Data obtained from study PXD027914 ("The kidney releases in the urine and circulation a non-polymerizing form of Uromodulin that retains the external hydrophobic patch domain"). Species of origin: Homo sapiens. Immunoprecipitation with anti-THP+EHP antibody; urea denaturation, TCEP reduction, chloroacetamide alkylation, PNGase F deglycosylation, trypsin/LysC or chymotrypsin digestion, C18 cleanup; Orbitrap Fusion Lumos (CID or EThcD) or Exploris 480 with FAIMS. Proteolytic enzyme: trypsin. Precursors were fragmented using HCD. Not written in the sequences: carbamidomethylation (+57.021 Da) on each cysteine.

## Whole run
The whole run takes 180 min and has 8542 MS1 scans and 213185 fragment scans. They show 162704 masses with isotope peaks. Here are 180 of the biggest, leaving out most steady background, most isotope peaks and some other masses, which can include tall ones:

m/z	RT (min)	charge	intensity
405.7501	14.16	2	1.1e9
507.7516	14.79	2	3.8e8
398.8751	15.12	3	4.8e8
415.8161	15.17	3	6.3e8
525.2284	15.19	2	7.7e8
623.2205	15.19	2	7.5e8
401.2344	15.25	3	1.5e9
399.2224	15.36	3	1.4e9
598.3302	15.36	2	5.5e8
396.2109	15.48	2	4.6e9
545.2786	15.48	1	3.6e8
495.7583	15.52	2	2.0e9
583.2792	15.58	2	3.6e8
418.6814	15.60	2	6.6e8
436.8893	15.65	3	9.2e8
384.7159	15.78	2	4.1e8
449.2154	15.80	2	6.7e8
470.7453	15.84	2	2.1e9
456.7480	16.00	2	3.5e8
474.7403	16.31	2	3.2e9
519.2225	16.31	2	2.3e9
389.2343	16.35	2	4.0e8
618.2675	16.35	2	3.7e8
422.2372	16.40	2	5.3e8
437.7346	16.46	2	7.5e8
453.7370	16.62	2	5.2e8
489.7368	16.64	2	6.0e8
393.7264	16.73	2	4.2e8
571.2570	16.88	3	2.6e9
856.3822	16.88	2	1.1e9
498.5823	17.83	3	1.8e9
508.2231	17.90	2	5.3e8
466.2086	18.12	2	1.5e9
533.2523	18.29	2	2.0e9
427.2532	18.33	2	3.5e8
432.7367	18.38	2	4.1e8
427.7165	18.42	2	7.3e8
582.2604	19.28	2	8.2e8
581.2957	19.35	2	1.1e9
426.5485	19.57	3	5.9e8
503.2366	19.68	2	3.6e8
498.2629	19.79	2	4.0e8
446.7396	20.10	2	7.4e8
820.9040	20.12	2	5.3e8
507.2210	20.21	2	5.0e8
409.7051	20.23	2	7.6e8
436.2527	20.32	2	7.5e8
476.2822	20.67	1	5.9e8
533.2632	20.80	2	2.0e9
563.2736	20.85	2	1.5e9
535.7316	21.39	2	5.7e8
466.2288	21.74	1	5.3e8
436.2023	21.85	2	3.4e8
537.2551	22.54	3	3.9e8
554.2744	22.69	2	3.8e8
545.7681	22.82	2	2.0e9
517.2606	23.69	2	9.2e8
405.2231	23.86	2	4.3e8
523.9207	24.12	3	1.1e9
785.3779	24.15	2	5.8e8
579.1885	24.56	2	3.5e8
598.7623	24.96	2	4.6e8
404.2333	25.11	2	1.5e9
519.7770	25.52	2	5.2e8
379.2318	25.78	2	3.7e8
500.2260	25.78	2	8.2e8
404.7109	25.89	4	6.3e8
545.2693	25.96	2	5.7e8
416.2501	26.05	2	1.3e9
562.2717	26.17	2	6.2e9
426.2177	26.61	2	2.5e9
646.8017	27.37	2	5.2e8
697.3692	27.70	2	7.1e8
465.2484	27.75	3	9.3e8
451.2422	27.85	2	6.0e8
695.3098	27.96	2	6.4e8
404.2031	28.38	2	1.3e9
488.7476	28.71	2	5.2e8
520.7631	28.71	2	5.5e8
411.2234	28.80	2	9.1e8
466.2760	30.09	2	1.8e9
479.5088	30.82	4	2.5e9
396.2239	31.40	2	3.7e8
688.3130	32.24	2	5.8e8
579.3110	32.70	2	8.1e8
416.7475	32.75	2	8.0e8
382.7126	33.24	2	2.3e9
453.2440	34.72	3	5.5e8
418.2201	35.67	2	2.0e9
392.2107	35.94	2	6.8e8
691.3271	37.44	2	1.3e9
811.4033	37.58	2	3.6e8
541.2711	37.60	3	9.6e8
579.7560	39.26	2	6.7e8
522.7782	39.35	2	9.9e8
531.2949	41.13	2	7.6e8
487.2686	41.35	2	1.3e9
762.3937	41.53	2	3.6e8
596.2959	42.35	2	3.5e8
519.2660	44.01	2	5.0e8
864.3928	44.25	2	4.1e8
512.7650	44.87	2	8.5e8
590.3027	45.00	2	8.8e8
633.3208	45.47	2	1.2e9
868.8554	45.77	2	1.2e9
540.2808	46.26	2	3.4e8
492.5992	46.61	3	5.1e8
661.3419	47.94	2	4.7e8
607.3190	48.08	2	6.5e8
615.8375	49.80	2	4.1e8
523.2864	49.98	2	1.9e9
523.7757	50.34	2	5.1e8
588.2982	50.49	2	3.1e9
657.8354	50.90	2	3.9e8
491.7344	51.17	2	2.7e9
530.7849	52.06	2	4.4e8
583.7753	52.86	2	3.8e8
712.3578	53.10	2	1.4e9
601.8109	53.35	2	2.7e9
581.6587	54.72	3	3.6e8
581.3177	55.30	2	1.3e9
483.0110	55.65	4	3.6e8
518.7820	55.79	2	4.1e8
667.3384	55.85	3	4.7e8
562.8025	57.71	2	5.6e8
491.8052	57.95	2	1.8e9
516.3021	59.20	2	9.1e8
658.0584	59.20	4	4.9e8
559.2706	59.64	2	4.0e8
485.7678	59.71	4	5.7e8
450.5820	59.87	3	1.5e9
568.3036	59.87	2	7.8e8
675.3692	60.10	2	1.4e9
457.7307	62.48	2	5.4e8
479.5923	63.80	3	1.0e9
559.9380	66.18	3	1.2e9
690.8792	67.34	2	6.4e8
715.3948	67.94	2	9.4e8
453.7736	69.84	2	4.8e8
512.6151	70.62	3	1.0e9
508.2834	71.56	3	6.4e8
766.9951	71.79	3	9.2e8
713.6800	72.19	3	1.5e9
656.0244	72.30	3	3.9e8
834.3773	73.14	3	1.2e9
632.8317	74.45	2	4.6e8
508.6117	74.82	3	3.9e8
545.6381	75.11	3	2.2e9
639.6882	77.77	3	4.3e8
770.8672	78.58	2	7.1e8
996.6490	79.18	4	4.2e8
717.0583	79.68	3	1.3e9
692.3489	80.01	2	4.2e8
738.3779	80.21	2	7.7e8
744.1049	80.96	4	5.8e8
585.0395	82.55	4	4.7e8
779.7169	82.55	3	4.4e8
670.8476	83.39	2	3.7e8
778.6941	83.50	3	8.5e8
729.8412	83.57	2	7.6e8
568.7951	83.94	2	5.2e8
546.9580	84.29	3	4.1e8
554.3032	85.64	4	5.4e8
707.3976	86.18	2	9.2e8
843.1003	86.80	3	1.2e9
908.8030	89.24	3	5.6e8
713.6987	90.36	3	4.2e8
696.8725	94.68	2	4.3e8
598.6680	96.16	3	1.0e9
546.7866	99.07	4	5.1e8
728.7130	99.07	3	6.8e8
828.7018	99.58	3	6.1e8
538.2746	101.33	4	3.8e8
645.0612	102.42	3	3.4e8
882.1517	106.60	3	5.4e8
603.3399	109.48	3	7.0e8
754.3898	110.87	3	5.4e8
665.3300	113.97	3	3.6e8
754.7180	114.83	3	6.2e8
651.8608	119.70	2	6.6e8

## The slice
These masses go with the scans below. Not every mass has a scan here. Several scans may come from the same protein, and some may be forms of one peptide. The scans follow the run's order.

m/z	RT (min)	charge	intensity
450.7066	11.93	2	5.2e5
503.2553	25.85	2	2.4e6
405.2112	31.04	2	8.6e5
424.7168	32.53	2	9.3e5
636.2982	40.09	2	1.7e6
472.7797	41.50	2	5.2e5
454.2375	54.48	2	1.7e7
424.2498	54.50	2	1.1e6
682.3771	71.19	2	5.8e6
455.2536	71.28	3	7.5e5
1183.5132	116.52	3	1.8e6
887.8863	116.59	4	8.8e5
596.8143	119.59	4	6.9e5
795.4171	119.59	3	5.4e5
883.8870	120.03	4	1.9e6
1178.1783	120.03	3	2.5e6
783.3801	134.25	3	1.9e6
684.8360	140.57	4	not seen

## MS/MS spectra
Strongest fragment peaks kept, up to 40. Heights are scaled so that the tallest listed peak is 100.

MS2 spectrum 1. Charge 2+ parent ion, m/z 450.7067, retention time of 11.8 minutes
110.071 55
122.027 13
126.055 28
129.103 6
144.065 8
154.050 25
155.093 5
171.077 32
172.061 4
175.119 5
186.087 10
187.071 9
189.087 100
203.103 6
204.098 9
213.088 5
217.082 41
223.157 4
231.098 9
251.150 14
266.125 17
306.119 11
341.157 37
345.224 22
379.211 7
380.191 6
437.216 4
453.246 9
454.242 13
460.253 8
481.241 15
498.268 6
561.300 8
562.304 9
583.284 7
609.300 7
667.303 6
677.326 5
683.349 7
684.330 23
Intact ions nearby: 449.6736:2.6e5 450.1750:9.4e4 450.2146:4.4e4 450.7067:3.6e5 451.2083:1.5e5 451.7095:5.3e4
Best match: SETEIHQG (confidence 99%)
From: Corticosteroid-binding globulin (SERPINA6, P08185)
Assignments: 110.07 Imm-H | 186.09 y2-H2O | 187.07 y2-NH3 | 189.09 a2 | 203.10 int ET-CO | 204.10 y2 | 213.09 int ET-H2O | 217.08 b2 | 223.16 int IH-CO | 231.10 int ET | 251.15 int IH | 266.13 int HQ | 341.16 y3 | 379.21 int IHQ | 380.19 int EIH | 437.22 y4-NH3 | 454.24 y4 | 481.24 int TEIH | 583.28 y5 | 667.30 y6-NH3 | 684.33 y6

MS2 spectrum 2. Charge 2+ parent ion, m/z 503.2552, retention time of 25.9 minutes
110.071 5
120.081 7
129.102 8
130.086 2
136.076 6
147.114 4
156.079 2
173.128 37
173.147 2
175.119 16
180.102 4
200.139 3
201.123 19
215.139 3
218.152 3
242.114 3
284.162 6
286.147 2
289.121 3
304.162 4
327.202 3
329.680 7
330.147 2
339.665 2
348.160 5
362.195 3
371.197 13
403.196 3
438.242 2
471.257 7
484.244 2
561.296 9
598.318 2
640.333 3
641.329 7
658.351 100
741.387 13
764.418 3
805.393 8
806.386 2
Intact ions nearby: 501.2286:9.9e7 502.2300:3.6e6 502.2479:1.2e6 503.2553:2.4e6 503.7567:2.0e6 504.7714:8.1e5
Best match: SLM[+15.9949]PGSLER (confidence 99%)
From: Histo-blood group ABO system transferase (ABO, P16442)
Assignments: 173.13 a2 | 175.12 y1 | 201.12 b2 | 242.11 int PGS | 284.16 b3-CH4SO | 286.15 y2-H2O | 304.16 y2 | 329.68 y6++ | 330.15 b3-H2O | 348.16 b3 | 371.20 y7-CH4SO++ | 403.20 y7++ | 471.26 parent-CH4SO++ | 561.30 y5 | 640.33 y6-H2O | 641.33 y6-NH3 | 658.35 y6 | 741.39 y7-CH4SO | 805.39 y7

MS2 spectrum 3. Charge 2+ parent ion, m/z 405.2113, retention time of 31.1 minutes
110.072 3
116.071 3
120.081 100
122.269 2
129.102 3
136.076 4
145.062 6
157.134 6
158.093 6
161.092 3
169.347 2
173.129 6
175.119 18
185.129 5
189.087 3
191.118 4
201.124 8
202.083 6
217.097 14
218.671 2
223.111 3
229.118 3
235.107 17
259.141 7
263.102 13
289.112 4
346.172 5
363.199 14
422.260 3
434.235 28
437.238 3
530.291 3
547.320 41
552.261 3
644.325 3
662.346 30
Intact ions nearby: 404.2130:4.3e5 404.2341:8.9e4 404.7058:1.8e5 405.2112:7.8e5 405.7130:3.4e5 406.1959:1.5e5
Best match: FDLASTR (confidence 99%)
From: Corticosteroid-binding globulin (SERPINA6, P08185)
Assignments: 120.08 Imm-F | 157.13 int LA-CO | 158.09 y1-NH3 | 161.09 int ST-CO | 175.12 y1 | 185.13 int LA | 189.09 int ST | 201.12 int DL-CO | 229.12 int DL | 235.11 a2 | 259.14 y2-NH3 | 263.10 b2 | 346.17 y3-NH3 | 363.20 y3 | 434.24 y4 | 530.29 y5-NH3 | 547.32 y5 | 662.35 y6

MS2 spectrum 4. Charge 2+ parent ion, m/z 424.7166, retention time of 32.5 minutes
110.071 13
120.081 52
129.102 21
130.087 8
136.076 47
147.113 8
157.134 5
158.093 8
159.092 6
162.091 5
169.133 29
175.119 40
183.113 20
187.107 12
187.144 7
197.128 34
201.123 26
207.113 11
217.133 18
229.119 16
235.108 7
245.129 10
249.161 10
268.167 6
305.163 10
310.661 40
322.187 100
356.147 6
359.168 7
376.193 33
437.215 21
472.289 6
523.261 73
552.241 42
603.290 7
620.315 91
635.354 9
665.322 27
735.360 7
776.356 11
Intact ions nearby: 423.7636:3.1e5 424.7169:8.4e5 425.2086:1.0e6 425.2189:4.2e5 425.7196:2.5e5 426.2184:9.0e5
Best match: LDPFNSR (confidence 95%)
From: Protein POF1B (POF1B, Q8WVV4)
Assignments: 120.08 Imm-F | 158.09 y1-NH3 | 175.12 y1 | 201.12 a2 | 217.13 int PF-CO | 229.12 b2 | 245.13 int PF | 310.66 y5++ | 359.17 y3-NH3 | 376.19 y3 | 523.26 y4 | 603.29 y5-NH3 | 620.32 y5

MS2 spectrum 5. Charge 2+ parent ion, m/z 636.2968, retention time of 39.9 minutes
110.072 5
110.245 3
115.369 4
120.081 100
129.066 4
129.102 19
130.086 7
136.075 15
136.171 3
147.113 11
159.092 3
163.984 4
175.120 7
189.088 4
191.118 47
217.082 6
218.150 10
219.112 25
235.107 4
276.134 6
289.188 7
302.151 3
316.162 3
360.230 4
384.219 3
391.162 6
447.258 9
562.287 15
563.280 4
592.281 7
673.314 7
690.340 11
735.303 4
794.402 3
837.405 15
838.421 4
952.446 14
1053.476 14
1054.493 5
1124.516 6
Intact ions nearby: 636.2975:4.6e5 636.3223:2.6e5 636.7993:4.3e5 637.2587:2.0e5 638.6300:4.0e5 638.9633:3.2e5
Best match: FASEM[+15.9949]KQCVR (confidence 75%)
From: Plexin-A4 (PLXNA4, Q9HCM2), if the peptide is right
Assignments: 120.08 Imm-F | 175.12 y1 | 189.09 int SE-CO | 191.12 a2 | 217.08 int SE | 219.11 b2 | 837.41 y6 | 1053.48 y8 | 1124.52 y9

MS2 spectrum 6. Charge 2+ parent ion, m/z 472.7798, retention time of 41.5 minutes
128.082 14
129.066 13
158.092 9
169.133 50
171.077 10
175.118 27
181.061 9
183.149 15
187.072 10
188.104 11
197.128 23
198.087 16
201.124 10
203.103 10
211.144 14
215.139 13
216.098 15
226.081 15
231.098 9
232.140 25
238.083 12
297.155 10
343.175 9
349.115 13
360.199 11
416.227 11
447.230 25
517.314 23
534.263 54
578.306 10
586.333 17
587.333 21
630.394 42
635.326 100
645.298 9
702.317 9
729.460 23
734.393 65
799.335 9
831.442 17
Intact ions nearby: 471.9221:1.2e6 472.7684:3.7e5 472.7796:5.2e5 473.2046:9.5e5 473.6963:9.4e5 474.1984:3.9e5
Best match: NTVIAALSR (confidence 99%)
From: Corticosteroid-binding globulin (SERPINA6, P08185)
Assignments: 158.09 y1-NH3 | 175.12 y1 | 188.10 a2 | 198.09 b2-H2O | 216.10 b2 | 297.16 b3-H2O | 517.31 y5 | 630.39 y6 | 729.46 y7

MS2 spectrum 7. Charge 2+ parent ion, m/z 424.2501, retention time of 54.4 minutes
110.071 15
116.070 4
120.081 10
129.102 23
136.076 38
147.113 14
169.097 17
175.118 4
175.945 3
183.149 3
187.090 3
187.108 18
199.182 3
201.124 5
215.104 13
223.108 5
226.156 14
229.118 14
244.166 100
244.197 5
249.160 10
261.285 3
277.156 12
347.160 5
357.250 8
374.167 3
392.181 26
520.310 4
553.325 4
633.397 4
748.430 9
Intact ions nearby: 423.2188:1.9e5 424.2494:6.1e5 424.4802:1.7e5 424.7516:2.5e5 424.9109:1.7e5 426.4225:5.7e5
Best match: VDLYIPK (confidence 99%)
From: Corticosteroid-binding globulin (SERPINA6, P08185)
Assignments: 129.10 y1-H2O | 136.08 Imm-Y | 147.11 y1 | 187.11 a2 | 201.12 int DL-CO | 215.10 b2 | 226.16 y2-H2O | 229.12 int DL | 244.17 y2 | 249.16 int LY-CO | 277.16 int LY | 357.25 y3 | 392.18 int DLY | 520.31 y4 | 633.40 y5 | 748.43 y6

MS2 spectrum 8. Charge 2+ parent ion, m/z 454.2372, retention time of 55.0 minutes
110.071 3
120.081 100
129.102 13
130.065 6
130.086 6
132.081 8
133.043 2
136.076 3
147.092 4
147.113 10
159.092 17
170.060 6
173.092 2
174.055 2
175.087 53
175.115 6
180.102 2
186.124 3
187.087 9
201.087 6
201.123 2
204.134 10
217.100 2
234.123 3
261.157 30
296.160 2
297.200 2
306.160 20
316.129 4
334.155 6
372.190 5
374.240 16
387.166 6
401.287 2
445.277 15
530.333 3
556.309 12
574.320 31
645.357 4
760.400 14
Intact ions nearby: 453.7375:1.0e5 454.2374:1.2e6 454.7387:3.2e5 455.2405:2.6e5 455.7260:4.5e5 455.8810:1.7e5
Best match: WFEGQLK (confidence 45%)
From: Kelch domain-containing protein 4 (KLHDC4, Q8TBB5), if the peptide is right
Assignments: 120.08 Imm-F | 129.10 y1-H2O | 130.09 y1-NH3 | 147.11 y1 | 159.09 Imm-W | 306.16 a2 | 334.16 b2 | 445.28 y4 | 556.31 y5-H2O | 574.32 y5

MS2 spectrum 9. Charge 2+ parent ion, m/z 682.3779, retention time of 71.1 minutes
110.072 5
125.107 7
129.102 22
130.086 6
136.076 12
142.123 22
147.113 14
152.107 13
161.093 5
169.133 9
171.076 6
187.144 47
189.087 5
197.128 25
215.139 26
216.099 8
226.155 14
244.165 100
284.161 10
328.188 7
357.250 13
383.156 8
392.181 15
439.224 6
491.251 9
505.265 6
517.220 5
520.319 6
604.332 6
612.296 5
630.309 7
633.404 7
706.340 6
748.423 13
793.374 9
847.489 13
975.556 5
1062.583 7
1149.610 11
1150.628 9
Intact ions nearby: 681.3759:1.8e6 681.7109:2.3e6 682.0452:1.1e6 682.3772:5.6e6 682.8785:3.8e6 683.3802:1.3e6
Relative to scan 7, the neutral mass is about 516.26 Da heavier. The peaks in common include that scan's y1, y2, y3 and y6.
Best match: LTSSQVDLYIPK (confidence 99%)
From: Corticosteroid-binding globulin (SERPINA6, P08185)
Assignments: 129.10 y1-H2O | 130.09 y1-NH3 | 136.08 Imm-Y | 147.11 y1 | 161.09 int TS-CO | 171.08 int TS-H2O | 187.14 a2 | 189.09 int TS | 197.13 b2-H2O | 215.14 b2 | 216.10 int SQ | 226.16 y2-H2O | 244.17 y2 | 284.16 b3-H2O | 328.19 int VDL | 357.25 y3 | 392.18 int DLY | 491.25 int VDLY | 505.27 int DLYI | 748.42 y6 | 847.49 y7 | 975.56 y8 | 1062.58 y9 | 1149.61 y10

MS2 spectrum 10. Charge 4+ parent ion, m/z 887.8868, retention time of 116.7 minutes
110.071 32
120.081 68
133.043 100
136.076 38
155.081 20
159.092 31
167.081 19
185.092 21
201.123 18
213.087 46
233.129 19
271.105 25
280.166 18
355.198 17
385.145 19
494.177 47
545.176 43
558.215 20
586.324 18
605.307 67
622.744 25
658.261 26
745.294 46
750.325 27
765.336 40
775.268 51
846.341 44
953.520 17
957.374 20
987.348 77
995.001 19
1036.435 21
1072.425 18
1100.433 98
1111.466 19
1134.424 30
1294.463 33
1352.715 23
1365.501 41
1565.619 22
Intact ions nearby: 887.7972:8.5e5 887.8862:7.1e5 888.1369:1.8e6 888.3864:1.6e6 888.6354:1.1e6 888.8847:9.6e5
Best match: M[+15.9949]CHIGCPDIPSLGLGPYVSIACCQTSLCNHD (confidence 90%)
From: Secreted Ly-6/uPAR domain-containing protein 2 (SLURP2, P0DP57) (or a close relative)
Assignments: 110.07 Imm-H | 133.04 Imm-C(cam) | 136.08 Imm-Y | 155.08 int GP | 167.08 int PS-H2O | 185.09 int PS | 201.12 int SL | 213.09 int PD | 271.11 y2 | 355.20 int PSLG | 385.15 y3 | 494.18 b8++ | 545.18 y4 | 558.22 b4 | 658.26 y5 | 745.29 y6 | 775.27 b6 | 846.34 y7 | 957.37 y8-NH3 | 987.35 b8 | 1036.44 b9-CH4SO | 1100.43 b9 | 1134.42 y9 | 1294.46 y10 | 1365.50 y11 | 1565.62 y13

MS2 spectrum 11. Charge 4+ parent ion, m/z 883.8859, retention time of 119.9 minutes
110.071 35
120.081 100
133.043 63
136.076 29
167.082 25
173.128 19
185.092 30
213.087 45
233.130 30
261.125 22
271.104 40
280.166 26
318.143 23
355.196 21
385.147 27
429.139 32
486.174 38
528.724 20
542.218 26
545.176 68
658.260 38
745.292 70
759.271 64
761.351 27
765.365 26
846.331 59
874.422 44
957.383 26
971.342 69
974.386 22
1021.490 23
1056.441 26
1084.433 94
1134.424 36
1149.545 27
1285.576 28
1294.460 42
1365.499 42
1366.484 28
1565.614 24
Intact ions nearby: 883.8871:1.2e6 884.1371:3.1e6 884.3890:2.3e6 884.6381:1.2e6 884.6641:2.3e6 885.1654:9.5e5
Against scan 10, this peptide measures about 16.00 Da lighter. Recurring here: scan 10's y4, y5, y6, y7, y9, y10, y11 and y13. Shifted by that mass, divided by the ion's charge: scan 10's b4 to 542.22, b6 to 759.27, b8 to 971.34, b8++ to 486.17, b9 to 1084.43.
Best match: MCHIGCPDIPSLGLGPYVSIACCQTSLCNHD (confidence 99%)
From: Secreted Ly-6/uPAR domain-containing protein 2 (SLURP2, P0DP57) (or a close relative)
Assignments: 110.07 Imm-H | 133.04 Imm-C(cam) | 136.08 Imm-Y | 167.08 int PS-H2O | 185.09 int PS | 213.09 int PD | 233.13 int PY-CO | 261.13 int PY | 271.10 y2 | 318.14 int GPY | 355.20 int PSLG | 385.15 y3 | 429.14 b3 | 486.17 b8++ | 542.22 b4 | 545.18 y4 | 658.26 y5 | 745.29 y6 | 759.27 b6 | 846.33 y7 | 957.38 y8-NH3 | 971.34 b8 | 974.39 y8 | 1056.44 a9 | 1084.43 b9 | 1134.42 y9 | 1294.46 y10 | 1365.50 y11 | 1565.61 y13

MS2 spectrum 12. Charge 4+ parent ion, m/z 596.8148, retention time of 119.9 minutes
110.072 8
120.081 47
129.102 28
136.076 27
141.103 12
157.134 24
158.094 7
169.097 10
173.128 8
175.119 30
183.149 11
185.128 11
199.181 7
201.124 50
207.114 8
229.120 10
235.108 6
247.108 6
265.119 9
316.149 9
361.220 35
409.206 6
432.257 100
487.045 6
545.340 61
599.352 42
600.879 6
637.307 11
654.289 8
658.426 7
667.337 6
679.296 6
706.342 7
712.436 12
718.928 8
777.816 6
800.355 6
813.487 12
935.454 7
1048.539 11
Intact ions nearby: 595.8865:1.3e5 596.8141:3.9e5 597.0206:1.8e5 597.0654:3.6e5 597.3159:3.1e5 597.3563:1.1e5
Best match: DLSFKDTQLKEYEELLASVR (confidence 99%)
From: Protein POF1B (POF1B, Q8WVV4)
Assignments: 120.08 Imm-F | 136.08 Imm-Y | 157.13 int LA-CO | 158.09 y1-NH3 | 175.12 y1 | 185.13 int LA | 201.12 a2 | 207.11 int SF-CO | 229.12 b2 | 235.11 int SF | 316.15 b3 | 361.22 y3 | 432.26 y4 | 545.34 y5 | 658.43 y6 | 706.34 b6 | 935.45 b8 | 1048.54 b9

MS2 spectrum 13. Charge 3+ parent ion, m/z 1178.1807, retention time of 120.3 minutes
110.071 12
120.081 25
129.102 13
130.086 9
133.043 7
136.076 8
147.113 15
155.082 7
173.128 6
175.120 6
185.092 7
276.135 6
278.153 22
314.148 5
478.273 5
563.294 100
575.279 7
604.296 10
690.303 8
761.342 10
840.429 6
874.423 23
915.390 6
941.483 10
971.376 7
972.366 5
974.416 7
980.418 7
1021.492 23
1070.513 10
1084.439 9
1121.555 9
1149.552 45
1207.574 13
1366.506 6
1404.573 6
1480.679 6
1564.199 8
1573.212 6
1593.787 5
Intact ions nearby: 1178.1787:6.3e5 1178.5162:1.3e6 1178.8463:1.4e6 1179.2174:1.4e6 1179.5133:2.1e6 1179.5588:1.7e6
Best match: MCHIGCPDIPSLGLGPYVSIACCQTSLCNHD (confidence 60%)
From: Secreted Ly-6/uPAR domain-containing protein 2 (SLURP2, P0DP57) (or a close relative), if the peptide is right
Assignments: 110.07 Imm-H | 133.04 Imm-C(cam) | 136.08 Imm-Y | 974.42 y8 | 1084.44 b9
Further peaks fit a co-eluting peptide: FRCPEALFQPSFLGMESCGIHETTFNSIMK (3+, m/z 1178.88): 147.11 y1 | 278.15 y2 | 478.27 y4 | 690.30 b5 | 761.34 b6 | 840.43 y7 | 874.42 b7 | 941.48 y8 | 1021.49 b8 | 1070.51 y9 | 1149.55 b9 | 1207.57 y10 | 1593.79 b13

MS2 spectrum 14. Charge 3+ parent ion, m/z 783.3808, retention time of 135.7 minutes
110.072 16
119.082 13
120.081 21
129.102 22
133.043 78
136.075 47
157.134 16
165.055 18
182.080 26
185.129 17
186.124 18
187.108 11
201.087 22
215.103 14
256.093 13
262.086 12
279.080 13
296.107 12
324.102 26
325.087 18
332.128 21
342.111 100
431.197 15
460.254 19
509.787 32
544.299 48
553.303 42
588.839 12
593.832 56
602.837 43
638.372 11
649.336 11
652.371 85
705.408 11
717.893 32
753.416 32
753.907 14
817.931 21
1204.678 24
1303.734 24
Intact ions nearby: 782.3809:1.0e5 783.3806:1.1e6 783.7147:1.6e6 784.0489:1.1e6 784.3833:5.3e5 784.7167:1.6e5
Best match: none found

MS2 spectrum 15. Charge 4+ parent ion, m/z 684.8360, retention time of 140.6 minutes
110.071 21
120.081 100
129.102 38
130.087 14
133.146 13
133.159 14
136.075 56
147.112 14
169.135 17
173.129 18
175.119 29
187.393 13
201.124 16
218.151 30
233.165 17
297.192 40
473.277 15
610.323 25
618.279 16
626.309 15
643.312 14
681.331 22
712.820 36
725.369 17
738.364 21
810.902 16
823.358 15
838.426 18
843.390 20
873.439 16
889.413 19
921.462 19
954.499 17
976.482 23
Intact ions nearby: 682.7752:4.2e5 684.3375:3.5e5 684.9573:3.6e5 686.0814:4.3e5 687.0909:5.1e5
Best match: unidentified

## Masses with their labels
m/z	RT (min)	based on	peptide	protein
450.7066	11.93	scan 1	SETEIHQG	SERPINA6
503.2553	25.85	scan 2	SLM[+15.9949]PGSLER	ABO
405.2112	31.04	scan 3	FDLASTR	SERPINA6
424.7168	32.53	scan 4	LDPFNSR	POF1B
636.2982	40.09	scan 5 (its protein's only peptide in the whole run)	FASEM[+15.9949]KQCVR (uncertain)	PLXNA4, if the peptide is right (rests on one peptide)
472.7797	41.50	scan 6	NTVIAALSR	SERPINA6
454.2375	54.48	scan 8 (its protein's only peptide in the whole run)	WFEGQLK (only a guess)	KLHDC4, if the peptide is right (rests on one peptide)
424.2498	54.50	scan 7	VDLYIPK	SERPINA6
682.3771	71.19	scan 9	LTSSQVDLYIPK	SERPINA6
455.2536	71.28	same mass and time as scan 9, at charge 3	LTSSQVDLYIPK	SERPINA6
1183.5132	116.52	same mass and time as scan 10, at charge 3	M[+15.9949]CHIGCPDIPSLGLGPYVSIACCQTSLCNHD	SLURP2 (or a close relative)
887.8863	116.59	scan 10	M[+15.9949]CHIGCPDIPSLGLGPYVSIACCQTSLCNHD	SLURP2 (or a close relative)
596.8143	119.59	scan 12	DLSFKDTQLKEYEELLASVR	POF1B
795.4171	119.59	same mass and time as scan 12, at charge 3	DLSFKDTQLKEYEELLASVR	POF1B
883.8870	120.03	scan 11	MCHIGCPDIPSLGLGPYVSIACCQTSLCNHD	SLURP2 (or a close relative)
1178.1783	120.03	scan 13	MCHIGCPDIPSLGLGPYVSIACCQTSLCNHD (uncertain)	SLURP2 (or a close relative), if the peptide is right
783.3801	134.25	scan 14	unknown	-
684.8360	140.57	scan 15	unknown	-

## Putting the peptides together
- Scans 1, 3, 6, 7 and 9: 5 peptides of Corticosteroid-binding globulin (SERPINA6, P08185). These scans cover residues 101-108, 211-217, 274-282 and 292-303 of its 405 residues.
- Scans 4 and 12: 2 peptides of Protein POF1B (POF1B, Q8WVV4). These scans cover residues 66-72 and 362-381 of its 589 residues.